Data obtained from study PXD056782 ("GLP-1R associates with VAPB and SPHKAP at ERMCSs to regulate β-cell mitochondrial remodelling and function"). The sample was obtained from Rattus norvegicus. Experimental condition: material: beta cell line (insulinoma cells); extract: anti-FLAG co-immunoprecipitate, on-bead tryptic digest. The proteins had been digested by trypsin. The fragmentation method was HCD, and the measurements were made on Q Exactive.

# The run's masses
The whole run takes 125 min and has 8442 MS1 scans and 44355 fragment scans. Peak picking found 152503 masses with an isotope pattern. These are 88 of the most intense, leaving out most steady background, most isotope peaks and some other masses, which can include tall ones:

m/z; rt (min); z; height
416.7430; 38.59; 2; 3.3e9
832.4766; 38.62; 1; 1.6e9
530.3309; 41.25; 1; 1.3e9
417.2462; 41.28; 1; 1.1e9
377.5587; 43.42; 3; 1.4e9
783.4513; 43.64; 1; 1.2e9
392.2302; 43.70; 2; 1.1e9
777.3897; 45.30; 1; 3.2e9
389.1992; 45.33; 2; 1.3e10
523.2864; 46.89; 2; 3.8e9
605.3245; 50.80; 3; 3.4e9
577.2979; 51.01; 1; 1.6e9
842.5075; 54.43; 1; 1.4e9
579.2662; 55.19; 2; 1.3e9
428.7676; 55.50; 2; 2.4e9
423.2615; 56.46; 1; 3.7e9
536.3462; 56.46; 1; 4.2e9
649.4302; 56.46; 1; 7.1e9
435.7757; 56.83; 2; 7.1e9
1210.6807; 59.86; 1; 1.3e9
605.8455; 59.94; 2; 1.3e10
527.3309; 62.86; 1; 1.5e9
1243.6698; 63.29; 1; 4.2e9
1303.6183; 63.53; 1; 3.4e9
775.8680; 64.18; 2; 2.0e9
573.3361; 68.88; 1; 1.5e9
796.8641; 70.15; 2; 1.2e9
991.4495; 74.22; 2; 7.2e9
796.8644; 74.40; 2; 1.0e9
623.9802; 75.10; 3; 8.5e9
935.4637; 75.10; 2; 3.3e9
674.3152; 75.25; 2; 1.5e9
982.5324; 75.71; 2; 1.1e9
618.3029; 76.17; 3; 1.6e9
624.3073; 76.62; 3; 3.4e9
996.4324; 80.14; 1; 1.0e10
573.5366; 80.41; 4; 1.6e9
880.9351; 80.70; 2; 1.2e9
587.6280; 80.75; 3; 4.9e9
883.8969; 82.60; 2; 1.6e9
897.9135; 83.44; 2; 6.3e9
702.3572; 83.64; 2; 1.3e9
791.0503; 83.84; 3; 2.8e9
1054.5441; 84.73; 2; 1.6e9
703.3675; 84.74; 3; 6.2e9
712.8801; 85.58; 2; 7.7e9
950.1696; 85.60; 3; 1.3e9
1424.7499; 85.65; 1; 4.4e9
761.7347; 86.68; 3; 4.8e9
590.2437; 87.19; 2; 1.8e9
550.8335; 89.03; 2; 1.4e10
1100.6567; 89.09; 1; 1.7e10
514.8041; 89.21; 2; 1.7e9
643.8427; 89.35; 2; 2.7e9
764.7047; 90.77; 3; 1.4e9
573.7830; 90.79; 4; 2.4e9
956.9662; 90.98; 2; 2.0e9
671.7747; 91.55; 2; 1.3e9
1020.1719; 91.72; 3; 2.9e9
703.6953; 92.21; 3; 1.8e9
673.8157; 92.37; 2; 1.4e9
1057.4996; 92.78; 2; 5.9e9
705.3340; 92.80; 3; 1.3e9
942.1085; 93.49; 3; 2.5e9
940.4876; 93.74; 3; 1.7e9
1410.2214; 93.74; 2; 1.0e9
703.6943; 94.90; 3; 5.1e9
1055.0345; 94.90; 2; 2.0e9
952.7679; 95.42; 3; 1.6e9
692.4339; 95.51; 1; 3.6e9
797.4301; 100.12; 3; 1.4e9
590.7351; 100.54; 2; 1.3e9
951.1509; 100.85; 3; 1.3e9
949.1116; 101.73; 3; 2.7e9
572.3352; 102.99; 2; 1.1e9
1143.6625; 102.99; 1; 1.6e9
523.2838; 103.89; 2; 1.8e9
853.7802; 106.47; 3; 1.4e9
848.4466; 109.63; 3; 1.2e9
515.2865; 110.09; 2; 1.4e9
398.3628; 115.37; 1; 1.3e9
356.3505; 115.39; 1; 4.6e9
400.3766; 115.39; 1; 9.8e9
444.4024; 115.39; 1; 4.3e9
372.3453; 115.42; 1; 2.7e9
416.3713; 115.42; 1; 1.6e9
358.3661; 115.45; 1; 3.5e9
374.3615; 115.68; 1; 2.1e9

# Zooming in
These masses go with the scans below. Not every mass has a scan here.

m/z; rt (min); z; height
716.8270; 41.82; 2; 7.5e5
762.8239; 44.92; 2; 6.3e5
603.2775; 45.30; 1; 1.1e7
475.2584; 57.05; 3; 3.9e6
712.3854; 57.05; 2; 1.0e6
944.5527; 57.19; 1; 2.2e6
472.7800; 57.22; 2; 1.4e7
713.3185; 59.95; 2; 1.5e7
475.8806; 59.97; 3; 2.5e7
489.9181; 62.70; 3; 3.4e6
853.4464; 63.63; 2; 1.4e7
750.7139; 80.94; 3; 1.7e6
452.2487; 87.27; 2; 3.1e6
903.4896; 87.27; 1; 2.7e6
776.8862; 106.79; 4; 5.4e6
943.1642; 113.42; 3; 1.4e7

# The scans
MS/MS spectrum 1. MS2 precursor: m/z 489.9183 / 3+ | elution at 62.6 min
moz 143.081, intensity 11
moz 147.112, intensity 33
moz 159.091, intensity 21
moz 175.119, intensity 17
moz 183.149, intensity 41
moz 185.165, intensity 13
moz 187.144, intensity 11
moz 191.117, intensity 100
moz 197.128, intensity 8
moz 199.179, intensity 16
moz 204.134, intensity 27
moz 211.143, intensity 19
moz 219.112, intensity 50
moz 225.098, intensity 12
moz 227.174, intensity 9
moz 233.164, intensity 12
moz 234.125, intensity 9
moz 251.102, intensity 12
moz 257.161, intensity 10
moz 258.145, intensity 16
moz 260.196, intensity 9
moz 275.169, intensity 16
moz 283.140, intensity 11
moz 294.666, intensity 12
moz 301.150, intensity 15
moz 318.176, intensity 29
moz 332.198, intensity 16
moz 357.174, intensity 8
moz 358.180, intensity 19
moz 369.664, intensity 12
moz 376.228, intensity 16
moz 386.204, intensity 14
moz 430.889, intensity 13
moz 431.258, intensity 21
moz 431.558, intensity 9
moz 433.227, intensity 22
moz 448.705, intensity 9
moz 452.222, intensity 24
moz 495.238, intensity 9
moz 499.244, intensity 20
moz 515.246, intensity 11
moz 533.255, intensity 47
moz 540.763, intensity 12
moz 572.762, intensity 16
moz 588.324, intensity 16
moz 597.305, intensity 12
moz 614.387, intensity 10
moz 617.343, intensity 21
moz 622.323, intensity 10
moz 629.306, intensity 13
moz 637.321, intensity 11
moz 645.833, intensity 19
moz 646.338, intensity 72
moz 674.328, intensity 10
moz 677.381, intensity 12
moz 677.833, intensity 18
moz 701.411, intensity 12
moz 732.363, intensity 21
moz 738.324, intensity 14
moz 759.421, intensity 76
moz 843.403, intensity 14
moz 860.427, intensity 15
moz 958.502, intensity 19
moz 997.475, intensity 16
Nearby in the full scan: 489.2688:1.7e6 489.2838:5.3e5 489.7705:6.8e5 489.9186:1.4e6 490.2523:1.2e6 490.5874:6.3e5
Assigned peaks:
m/z 147.11: y1 +K
m/z 204.13: y2 +G
m/z 318.18: y3 +N
m/z 431.26: y4 +L
m/z 617.34: y5 +W
m/z 732.36: y6 +D
m/z 860.43: y7 +Q
m/z 997.48: y8 +H
m/z 499.24: y8^2
m/z 572.76: y9^2 +M(ox)
m/z 629.31: y10^2 +I
m/z 677.83: y11^2 +P
m/z 452.22: y11^3
m/z 211.14: b2 +LP
m/z 301.15: y3-17
m/z 358.18: y6-17^2
m/z 843.40: y7-17
m/z 540.76: y9-64^2
m/z 597.31: y10-64^2
m/z 645.83: y11-64^2
m/z 183.15: a2
m/z 495.24: int(PIM(ox)H)
m/z 738.32: int(PIM(ox)HQD)
m/z 159.09: imm(W)
Putative peptide: LPIM(ox)HQDWLNGK, probability 0.99

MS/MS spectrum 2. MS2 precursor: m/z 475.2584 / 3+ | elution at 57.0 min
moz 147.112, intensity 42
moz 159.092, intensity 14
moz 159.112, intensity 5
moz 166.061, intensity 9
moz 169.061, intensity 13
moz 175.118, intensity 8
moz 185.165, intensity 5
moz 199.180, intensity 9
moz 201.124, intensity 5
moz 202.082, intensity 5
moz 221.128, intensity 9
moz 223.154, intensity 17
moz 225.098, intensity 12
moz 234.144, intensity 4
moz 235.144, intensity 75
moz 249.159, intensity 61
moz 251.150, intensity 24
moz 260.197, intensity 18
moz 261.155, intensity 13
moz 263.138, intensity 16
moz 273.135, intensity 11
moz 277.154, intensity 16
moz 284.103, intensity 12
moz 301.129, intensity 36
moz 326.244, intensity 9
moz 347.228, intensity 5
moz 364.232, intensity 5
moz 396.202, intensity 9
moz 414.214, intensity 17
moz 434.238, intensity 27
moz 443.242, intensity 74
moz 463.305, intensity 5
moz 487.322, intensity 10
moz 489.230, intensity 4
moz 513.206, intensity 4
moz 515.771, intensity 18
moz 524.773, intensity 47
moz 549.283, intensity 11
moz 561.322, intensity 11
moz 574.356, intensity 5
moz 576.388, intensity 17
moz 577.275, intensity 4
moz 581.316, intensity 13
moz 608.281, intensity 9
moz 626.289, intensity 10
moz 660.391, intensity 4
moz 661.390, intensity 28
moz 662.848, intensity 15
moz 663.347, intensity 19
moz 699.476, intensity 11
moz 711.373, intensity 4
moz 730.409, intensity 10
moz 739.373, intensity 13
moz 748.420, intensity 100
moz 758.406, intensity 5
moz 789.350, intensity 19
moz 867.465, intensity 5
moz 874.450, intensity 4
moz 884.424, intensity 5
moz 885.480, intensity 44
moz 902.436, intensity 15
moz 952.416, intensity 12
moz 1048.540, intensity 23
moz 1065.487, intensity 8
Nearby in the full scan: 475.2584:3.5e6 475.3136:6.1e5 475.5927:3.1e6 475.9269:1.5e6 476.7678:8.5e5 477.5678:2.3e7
Assigned peaks:
m/z 147.11: y1 +K
m/z 260.20: y2 +L
m/z 487.32: y5 +GGL
m/z 574.36: y6 +S
m/z 661.39: y7 +S
m/z 748.42: y8 +S
m/z 885.48: y9 +H
m/z 443.24: y9^2
m/z 1048.54: y10 +Y
m/z 524.77: y10^2
m/z 581.32: y11^2 +I
m/z 662.85: y12^2 +Y
m/z 263.14: b2 +VY
m/z 730.41: y8-18
m/z 867.47: y9-18
m/z 434.24: y9-18^2
m/z 515.77: y10-18^2
m/z 235.14: a2
m/z 202.08: int(SGG)
m/z 225.10: int(HS)
m/z 249.16: int(YI-28)
m/z 273.14: int(YH-28)
m/z 277.15: int(YI)
m/z 301.13: int(YH)
m/z 414.21: int(IYH)
m/z 577.28: int(YIYH)
m/z 663.35: y12^2+i
Putative peptide: VYIYHSSSGGLLK, probability 0.99

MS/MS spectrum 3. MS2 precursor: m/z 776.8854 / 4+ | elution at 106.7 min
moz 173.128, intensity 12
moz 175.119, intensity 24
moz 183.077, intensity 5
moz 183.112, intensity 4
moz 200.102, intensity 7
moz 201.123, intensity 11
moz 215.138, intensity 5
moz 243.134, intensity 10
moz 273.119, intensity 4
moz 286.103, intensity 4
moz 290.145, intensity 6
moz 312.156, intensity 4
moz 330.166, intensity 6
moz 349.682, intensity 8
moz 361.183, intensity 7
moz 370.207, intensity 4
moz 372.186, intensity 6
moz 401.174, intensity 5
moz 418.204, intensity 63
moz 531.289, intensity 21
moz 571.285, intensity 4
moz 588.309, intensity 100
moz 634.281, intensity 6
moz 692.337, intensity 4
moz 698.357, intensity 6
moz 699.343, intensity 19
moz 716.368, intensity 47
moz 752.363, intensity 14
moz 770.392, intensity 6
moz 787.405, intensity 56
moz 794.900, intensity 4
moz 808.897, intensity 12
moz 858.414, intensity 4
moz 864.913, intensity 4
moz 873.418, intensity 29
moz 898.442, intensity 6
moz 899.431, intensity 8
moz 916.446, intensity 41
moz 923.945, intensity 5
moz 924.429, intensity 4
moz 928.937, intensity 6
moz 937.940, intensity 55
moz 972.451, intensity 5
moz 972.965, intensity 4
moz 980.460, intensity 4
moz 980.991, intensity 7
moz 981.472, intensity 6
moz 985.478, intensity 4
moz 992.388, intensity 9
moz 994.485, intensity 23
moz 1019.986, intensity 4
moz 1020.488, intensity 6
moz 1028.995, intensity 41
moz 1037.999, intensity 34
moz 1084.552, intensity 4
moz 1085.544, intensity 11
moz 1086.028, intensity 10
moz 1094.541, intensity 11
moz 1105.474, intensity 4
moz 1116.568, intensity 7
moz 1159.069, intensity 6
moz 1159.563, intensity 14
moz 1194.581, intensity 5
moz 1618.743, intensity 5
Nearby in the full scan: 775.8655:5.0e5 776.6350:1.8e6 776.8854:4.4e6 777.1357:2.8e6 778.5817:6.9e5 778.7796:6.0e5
Assigned peaks:
m/z 175.12: y1 +R
m/z 290.15: y2 +D
m/z 361.18: y3 +A
m/z 418.20: y4 +G
m/z 531.29: y5 +I
m/z 588.31: y6 +G
m/z 716.37: y7 +Q
m/z 787.41: y8 +A
m/z 916.45: y9 +E
m/z 1116.57: y11 +SL
m/z 372.19: b3 +KQD
m/z 634.28: b5 +FD
m/z 992.39: b8 +END
m/z 1105.47: b9 +I
m/z 752.36: b12^2 +LRE
m/z 808.90: b13^2 +L
m/z 873.42: b14^2 +E
m/z 937.94: b15^2 +E
m/z 994.49: b16^2 +L
m/z 1038.00: b17^2 +S
m/z 692.34: b17^3
m/z 1094.54: b18^2 +L
m/z 1159.07: b19^2 +E
m/z 1194.58: b20^2 +A
m/z 858.41: b22^3 +QG
m/z 273.12: y2-17
m/z 401.17: y4-17
m/z 571.29: y6-17
m/z 698.36: y7-18
m/z 699.34: y7-17
m/z 349.68: y7-18^2
m/z 898.44: y9-18
m/z 864.91: b14-17^2
m/z 928.94: b15-18^2
m/z 985.48: b16-18^2
m/z 1029.00: b17-18^2
m/z 1085.54: b18-18^2
m/z 1086.03: b18-17^2
m/z 173.13: int(LS-28)
m/z 183.11: int(LS-18)
m/z 200.10: int(AQ)
m/z 201.12: int(LS)
m/z 215.14: int(EL-28)
m/z 243.13: int(EL)
m/z 312.16: int(ELS-18)
m/z 330.17: int(ELS)
m/z 370.21: int(AQGI)
m/z 1159.56: b19^2+i
Putative peptide: KQDFDENDILRELEELSLEAQGIGADR as its M+1 isotope, probability 0.99

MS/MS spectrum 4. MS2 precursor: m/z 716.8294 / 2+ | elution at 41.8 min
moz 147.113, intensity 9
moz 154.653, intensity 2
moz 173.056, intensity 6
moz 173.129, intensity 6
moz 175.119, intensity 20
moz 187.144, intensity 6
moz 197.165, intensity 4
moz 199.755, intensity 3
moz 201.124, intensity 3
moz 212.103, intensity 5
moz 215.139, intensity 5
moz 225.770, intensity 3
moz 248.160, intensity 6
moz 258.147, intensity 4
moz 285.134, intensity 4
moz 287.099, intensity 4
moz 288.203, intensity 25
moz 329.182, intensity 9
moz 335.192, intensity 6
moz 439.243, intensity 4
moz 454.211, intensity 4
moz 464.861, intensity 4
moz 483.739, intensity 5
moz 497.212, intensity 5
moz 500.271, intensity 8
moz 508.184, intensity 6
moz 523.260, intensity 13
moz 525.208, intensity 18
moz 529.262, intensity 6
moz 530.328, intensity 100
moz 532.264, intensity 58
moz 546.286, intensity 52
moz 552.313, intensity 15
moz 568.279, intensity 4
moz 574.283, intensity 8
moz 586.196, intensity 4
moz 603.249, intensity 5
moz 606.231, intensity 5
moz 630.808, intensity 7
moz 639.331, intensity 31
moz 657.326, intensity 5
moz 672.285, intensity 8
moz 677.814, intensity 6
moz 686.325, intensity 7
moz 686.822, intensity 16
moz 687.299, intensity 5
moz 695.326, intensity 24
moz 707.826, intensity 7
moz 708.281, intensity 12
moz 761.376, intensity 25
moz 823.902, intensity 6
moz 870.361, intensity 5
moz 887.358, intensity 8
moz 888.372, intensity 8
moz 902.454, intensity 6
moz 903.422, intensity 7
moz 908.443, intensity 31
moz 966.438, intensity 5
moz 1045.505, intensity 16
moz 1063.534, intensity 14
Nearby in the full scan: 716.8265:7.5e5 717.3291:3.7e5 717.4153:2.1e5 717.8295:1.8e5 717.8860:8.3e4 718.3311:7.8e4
Assigned peaks:
m/z 147.11: y1 +K
m/z 248.16: y2 +T
m/z 335.19: y3 +S
m/z 546.29: y5 +PN
m/z 761.38: y7 +SQ
m/z 908.44: y8 +F
m/z 1045.51: y9 +H
m/z 523.26: y9^2
m/z 630.81: y11^2 +NT
m/z 173.06: b1 +(carb)-E
m/z 287.10: b2 +N
m/z 525.21: b4 +TH
m/z 672.29: b5 +F
m/z 887.36: b7 +SQ
m/z 529.26: y5-17
m/z 657.33: y6-17
m/z 508.18: b4-17
m/z 497.21: a4
m/z 707.83: p-18^2
Putative peptide: (carb)-ENTHFSQPNSTK, probability 0.90

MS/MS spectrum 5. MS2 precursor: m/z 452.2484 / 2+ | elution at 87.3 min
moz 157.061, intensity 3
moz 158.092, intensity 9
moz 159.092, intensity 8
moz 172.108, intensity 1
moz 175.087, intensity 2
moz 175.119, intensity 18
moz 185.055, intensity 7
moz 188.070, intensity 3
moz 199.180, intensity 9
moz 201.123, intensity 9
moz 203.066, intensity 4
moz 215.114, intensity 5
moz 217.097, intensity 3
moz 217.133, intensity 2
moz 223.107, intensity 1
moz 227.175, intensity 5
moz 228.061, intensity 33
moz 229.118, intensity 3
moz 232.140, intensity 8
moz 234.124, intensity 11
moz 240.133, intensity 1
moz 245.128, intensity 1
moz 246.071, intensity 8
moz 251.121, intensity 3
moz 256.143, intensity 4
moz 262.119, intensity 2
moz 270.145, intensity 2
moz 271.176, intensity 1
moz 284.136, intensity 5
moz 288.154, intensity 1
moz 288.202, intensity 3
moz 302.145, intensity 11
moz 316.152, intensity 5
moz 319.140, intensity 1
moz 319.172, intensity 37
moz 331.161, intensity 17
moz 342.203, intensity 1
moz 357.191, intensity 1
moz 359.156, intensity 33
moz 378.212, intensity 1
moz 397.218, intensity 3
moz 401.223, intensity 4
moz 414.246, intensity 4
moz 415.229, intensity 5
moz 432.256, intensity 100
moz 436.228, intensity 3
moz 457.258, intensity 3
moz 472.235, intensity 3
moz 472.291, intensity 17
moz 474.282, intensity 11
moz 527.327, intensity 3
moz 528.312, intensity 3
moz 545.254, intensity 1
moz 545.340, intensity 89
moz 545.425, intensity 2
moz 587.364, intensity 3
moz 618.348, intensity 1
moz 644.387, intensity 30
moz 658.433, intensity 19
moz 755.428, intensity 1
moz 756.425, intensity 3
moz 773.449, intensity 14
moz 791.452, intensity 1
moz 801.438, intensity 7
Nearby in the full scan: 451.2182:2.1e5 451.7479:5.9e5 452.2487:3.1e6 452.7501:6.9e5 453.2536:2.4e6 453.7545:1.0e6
Assigned peaks:
m/z 175.12: y1 +R
m/z 232.14: y2 +G
m/z 319.17: y3 +S
m/z 432.26: y4 +L
m/z 545.34: y5 +L
m/z 773.45: y7 +DL
m/z 246.07: b2 +(carb)-SD
m/z 359.16: b3 +L
m/z 472.24: b4 +L
m/z 158.09: y1-17
m/z 215.11: y2-17
m/z 302.15: y3-17
m/z 414.25: y4-18
m/z 415.23: y4-17
m/z 527.33: y5-18
m/z 528.31: y5-17
m/z 756.43: y7-17
m/z 228.06: b2-18
m/z 331.16: a3
m/z 199.18: int(LL-28)
m/z 201.12: int(LS)
m/z 227.18: int(LL)
m/z 229.12: int(DL)
m/z 342.20: int(DLL)
Putative peptide: (carb)-SDLLLSGR, probability 0.90

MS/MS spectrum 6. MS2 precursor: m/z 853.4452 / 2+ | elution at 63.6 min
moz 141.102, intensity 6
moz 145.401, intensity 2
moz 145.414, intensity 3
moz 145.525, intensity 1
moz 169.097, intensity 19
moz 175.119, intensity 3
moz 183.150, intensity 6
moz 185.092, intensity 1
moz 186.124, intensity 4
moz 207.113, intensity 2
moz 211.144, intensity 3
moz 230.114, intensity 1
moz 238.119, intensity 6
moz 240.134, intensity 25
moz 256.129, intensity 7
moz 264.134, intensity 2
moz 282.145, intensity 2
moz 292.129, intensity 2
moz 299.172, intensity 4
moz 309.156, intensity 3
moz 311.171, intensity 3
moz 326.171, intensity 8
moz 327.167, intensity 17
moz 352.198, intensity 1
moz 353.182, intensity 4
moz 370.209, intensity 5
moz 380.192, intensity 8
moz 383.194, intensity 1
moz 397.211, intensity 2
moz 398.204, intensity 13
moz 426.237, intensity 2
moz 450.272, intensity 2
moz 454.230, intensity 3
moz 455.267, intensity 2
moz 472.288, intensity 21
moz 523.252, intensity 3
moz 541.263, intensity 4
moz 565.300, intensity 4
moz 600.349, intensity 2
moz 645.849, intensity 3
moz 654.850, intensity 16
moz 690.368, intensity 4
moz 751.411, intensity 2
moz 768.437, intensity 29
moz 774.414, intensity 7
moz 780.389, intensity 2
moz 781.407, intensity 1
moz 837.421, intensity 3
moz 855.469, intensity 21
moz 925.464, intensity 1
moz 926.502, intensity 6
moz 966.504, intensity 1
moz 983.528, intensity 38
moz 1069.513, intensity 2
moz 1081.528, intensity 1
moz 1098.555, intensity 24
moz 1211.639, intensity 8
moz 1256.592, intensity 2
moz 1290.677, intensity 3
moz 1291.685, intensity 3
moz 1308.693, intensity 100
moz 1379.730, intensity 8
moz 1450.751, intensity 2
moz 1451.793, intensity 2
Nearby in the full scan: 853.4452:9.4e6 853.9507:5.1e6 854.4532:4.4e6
Assigned peaks:
m/z 175.12: y1 +R
m/z 472.29: y4 +PSI
m/z 600.35: y5 +Q
m/z 768.44: y7 +PA
m/z 855.47: y8 +S
m/z 926.50: y9 +A
m/z 983.53: y10 +G
m/z 1098.56: y11 +D
m/z 1211.64: y12 +L
m/z 1308.69: y13 +P
m/z 654.85: y13^2
m/z 1379.73: y14 +A
m/z 690.37: y14^2
m/z 774.41: y16^2 +PA
m/z 256.13: b3 +ASP
m/z 327.17: b4 +A
m/z 398.20: b5 +A
m/z 780.39: b9
m/z 751.41: y7-17
m/z 966.50: y10-17
m/z 1081.53: y11-17
m/z 541.26: y11-17^2
m/z 1290.68: y13-18
m/z 645.85: y13-18^2
m/z 238.12: b3-18
m/z 309.16: b4-18
m/z 380.19: b5-18
m/z 299.17: a4
m/z 370.21: a5
m/z 141.10: int(PA-28)
m/z 169.10: int(PA)
m/z 183.15: int(PL-28)
m/z 185.09: int(SP)
m/z 211.14: int(PL)
m/z 240.13: int(PAA)
m/z 326.17: int(PLD)
m/z 383.19: int(PLDG)
m/z 397.21: int(APLD)
m/z 426.24: int(QPSI)
m/z 450.27: int(PAAPL)
m/z 454.23: int(PLDGA)
m/z 565.30: int(PAAPLD)
m/z 1291.69: y13-18+i
Putative peptide: ASPAAPLDGASPAQPSIR, probability 0.99

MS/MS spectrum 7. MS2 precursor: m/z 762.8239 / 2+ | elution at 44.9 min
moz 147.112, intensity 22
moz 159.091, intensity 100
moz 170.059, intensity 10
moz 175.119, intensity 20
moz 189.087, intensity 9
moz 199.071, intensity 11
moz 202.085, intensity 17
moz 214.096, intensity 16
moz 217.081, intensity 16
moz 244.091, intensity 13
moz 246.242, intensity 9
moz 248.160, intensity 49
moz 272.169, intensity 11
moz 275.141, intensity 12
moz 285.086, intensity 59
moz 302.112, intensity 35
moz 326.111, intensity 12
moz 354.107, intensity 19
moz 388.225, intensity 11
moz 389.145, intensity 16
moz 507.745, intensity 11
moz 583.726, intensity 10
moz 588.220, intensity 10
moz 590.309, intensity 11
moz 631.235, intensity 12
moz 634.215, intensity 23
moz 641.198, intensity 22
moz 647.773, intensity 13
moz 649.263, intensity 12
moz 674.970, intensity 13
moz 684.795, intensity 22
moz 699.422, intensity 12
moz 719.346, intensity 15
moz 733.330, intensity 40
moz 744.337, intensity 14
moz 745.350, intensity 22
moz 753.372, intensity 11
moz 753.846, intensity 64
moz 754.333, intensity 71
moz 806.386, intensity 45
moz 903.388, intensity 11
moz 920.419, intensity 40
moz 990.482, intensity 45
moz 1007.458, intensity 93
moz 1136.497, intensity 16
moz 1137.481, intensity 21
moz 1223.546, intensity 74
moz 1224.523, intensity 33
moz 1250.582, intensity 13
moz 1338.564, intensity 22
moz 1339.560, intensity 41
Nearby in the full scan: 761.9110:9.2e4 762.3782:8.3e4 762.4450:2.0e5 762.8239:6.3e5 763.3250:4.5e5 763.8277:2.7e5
Assigned peaks:
m/z 147.11: y1 +K
m/z 248.16: y2 +T
m/z 590.31: y5 +QDV
m/z 719.35: y6 +E
m/z 806.39: y7 +S
m/z 920.42: y8 +N
m/z 1007.46: y9 +S
m/z 1136.50: y10 +E
m/z 1223.55: y11 +S
m/z 1338.56: y12 +D
m/z 302.11: b2 +WD
m/z 389.15: b3 +S
m/z 903.39: y8-17
m/z 189.09: int(SE-28)
m/z 199.07: int(SE-18)
m/z 217.08: int(SE)
m/z 244.09: int(QD)
m/z 159.09: imm(W)
Putative peptide: WDSESNSEQDVTK, probability 0.99

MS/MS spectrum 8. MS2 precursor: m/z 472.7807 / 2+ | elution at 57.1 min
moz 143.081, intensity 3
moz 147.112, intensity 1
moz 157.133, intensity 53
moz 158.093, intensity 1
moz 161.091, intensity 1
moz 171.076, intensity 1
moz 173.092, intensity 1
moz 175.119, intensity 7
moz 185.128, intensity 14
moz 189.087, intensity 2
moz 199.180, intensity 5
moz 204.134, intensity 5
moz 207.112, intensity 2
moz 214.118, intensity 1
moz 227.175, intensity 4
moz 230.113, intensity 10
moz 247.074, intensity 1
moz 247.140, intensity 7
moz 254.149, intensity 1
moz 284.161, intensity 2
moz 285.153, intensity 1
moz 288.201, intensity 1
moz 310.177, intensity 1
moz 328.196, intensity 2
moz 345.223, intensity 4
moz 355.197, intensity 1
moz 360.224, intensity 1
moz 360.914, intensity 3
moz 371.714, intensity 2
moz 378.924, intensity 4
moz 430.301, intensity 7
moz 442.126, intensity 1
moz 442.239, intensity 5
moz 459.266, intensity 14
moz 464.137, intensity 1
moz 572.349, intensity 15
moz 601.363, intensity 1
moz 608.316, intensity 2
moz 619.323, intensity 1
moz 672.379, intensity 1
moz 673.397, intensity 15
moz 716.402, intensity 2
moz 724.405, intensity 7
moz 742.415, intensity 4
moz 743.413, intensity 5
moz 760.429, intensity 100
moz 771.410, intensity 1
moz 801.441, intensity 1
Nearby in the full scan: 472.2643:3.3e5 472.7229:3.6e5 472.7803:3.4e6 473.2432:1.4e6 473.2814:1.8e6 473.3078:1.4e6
Assigned peaks:
m/z 175.12: y1 +R
m/z 288.20: y2 +L
m/z 345.22: y3 +G
m/z 459.27: y4 +N
m/z 572.35: y5 +L
m/z 673.40: y6 +T
m/z 760.43: y7 +S
m/z 185.13: b2 +AI
m/z 158.09: y1-17
m/z 328.20: y3-17
m/z 442.24: y4-17
m/z 742.42: y7-18
m/z 371.71: y7-18^2
m/z 254.15: b3-18
m/z 355.20: b4-18
m/z 157.13: a2
m/z 161.09: int(ST-28)
m/z 171.08: int(ST-18)
m/z 189.09: int(ST)
m/z 285.15: int(LNG)
Putative peptide: AISTLNGLR, probability 0.99

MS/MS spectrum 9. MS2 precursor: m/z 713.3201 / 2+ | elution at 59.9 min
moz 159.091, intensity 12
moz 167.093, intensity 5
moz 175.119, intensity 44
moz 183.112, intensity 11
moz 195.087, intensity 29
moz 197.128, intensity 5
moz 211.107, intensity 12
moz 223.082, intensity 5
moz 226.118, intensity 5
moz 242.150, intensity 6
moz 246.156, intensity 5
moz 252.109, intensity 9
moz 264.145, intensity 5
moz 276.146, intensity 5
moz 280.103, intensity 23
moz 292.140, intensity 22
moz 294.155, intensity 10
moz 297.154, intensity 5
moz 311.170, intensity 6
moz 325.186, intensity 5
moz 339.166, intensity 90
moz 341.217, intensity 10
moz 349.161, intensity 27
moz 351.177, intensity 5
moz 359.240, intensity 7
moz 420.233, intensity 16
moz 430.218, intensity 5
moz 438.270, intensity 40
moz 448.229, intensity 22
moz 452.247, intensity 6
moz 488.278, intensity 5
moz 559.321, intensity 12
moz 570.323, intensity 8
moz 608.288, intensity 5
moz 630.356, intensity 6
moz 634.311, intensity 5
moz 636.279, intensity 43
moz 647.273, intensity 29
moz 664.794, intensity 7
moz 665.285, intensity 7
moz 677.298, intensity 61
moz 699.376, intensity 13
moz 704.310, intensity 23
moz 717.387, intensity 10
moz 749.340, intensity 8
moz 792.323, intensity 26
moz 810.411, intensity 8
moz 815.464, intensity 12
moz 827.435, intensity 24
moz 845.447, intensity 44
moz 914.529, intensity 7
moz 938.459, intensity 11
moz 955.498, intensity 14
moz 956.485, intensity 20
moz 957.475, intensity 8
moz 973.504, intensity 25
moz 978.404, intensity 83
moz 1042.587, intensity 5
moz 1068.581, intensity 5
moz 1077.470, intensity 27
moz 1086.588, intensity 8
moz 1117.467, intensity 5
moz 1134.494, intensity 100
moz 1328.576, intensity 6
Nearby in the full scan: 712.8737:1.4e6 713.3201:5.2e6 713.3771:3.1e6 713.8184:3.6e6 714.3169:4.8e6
Assigned peaks:
m/z 175.12: y1 +R
m/z 677.30: y5
m/z 792.32: y6 +D
m/z 978.40: y7 +W
m/z 1077.47: y8 +V
m/z 1134.49: y9 +G
m/z 636.28: y10^2 +H
m/z 1328.58: y11 +G
m/z 664.79: y11^2
m/z 292.14: b3 +PGH
m/z 349.16: b4 +G
m/z 448.23: b5 +V
m/z 634.31: b6 +W
m/z 749.34: b7 +D
m/z 1117.47: y9-17
m/z 430.22: b5-18
m/z 264.15: a3
m/z 420.23: a5
m/z 704.31: p-18^2
m/z 167.09: int(GH-28)
m/z 195.09: int(GH)
m/z 252.11: int(GHG)
m/z 294.16: int(HGV)
m/z 351.18: int(GHGV)
m/z 159.09: imm(W)
Putative peptide: PGHGVWDSNWDR, probability 0.99

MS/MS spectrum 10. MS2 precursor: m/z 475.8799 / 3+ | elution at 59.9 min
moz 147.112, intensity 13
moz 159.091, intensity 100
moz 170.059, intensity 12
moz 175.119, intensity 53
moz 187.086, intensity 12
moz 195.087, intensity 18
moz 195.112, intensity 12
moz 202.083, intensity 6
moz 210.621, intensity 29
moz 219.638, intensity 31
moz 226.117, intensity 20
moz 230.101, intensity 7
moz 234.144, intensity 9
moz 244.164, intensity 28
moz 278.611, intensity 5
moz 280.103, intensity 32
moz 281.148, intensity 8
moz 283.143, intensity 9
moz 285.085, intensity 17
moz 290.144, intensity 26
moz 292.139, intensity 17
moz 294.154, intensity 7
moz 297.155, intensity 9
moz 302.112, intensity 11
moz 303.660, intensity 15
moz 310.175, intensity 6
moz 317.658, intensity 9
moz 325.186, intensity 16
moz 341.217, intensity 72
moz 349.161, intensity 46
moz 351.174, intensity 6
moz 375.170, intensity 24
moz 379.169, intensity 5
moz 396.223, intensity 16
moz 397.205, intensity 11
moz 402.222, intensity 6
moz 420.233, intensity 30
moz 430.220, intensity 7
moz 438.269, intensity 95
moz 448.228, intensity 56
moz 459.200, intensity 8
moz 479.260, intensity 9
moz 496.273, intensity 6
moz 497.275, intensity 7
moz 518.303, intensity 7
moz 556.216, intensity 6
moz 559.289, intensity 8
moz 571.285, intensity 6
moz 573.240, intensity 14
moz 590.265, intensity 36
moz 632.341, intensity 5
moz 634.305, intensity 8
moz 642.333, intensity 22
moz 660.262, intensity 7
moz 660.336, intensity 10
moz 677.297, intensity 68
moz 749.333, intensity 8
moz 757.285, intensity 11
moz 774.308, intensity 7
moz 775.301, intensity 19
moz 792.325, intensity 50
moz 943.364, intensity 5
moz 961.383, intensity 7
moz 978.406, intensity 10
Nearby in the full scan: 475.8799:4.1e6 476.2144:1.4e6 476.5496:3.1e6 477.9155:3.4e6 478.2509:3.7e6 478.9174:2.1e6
Same neutral mass as scan 9, in a different charge state and at about the same time. The peaks in common include that scan's b4, b5, b6, b7, y1, y5, y6 and y7.
Assigned peaks:
m/z 175.12: y1 +R
m/z 290.14: y2 +D
m/z 590.27: y4 +NW
m/z 677.30: y5 +S
m/z 792.33: y6 +D
m/z 978.41: y7 +W
m/z 292.14: b3 +PGH
m/z 349.16: b4 +G
m/z 448.23: b5 +V
m/z 634.31: b6 +W
m/z 317.66: b6^2
m/z 749.33: b7 +D
m/z 375.17: b7^2
m/z 459.20: y3-17
m/z 230.10: y3-17^2
m/z 573.24: y4-17
m/z 774.31: y6-18
m/z 775.30: y6-17
m/z 961.38: y7-17
m/z 430.22: b5-18
m/z 420.23: a5
m/z 195.09: int(GH)
m/z 202.08: int(SN)
m/z 294.15: int(HGV)
m/z 302.11: int(WD)
m/z 351.17: int(GHGV)
m/z 159.09: imm(W)
Putative peptide: PGHGVWDSNWDR, probability 0.99

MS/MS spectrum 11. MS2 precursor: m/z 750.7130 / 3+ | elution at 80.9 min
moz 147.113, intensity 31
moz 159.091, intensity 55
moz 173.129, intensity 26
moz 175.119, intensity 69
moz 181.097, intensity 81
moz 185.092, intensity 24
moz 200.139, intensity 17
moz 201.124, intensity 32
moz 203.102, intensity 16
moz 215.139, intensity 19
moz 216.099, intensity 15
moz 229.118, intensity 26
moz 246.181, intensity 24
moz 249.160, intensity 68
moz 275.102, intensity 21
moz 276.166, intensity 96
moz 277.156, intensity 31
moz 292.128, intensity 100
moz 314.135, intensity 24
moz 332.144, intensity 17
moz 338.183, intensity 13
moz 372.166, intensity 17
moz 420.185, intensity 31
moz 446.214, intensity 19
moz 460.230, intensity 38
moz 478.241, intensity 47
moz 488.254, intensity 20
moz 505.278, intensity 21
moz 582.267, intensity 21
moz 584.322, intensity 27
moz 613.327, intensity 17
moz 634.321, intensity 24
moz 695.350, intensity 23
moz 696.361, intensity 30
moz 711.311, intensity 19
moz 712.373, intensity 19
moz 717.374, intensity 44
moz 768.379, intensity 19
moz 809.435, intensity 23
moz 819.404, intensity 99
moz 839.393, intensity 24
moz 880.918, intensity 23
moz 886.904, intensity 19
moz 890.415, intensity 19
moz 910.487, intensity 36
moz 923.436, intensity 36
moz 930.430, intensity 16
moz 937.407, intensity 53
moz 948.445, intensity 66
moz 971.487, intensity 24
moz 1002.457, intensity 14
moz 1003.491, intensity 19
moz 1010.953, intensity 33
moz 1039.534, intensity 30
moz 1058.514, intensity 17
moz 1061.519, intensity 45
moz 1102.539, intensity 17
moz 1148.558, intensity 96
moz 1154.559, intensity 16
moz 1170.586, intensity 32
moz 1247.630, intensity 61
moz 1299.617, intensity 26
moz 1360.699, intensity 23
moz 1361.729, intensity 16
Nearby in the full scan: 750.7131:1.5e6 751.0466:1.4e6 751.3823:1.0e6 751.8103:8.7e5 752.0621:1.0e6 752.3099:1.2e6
Assigned peaks:
m/z 147.11: y1 +K
m/z 246.18: y2 +V
m/z 505.28: y4 +MQ
m/z 634.32: y5 +E
m/z 819.40: y7 +GQ
m/z 948.45: y8 +E
m/z 1061.52: y9 +L
m/z 1148.56: y10 +S
m/z 1247.63: y11 +V
m/z 1360.70: y12 +I
m/z 292.13: b2 +YQ
m/z 420.19: b3 +Q
m/z 890.42: b7
m/z 1003.49: b8 +I
m/z 488.25: y4-17
m/z 930.43: y8-18
m/z 971.49: y17-17^2
m/z 275.10: b2-17
m/z 338.18: int(SHI)
m/z 372.17: int(FSH)
Putative peptide: YQQVFSHIVSLEGQEMQVK, probability 0.99

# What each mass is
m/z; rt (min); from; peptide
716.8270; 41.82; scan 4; (carb)-ENTHFSQPNSTK
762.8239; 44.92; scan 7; WDSESNSEQDVTK
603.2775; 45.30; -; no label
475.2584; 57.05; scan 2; VYIYHSSSGGLLK
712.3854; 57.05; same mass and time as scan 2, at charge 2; VYIYHSSSGGLLK
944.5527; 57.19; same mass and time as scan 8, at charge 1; AISTLNGLR
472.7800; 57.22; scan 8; AISTLNGLR
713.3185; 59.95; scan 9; PGHGVWDSNWDR
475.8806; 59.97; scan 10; PGHGVWDSNWDR
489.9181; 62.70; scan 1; LPIM(ox)HQDWLNGK
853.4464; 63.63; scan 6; ASPAAPLDGASPAQPSIR
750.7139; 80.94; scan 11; YQQVFSHIVSLEGQEMQVK
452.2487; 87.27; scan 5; (carb)-SDLLLSGR
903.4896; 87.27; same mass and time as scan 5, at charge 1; (carb)-SDLLLSGR
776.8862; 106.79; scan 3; KQDFDENDILRELEELSLEAQGIGADR as its M+1 isotope
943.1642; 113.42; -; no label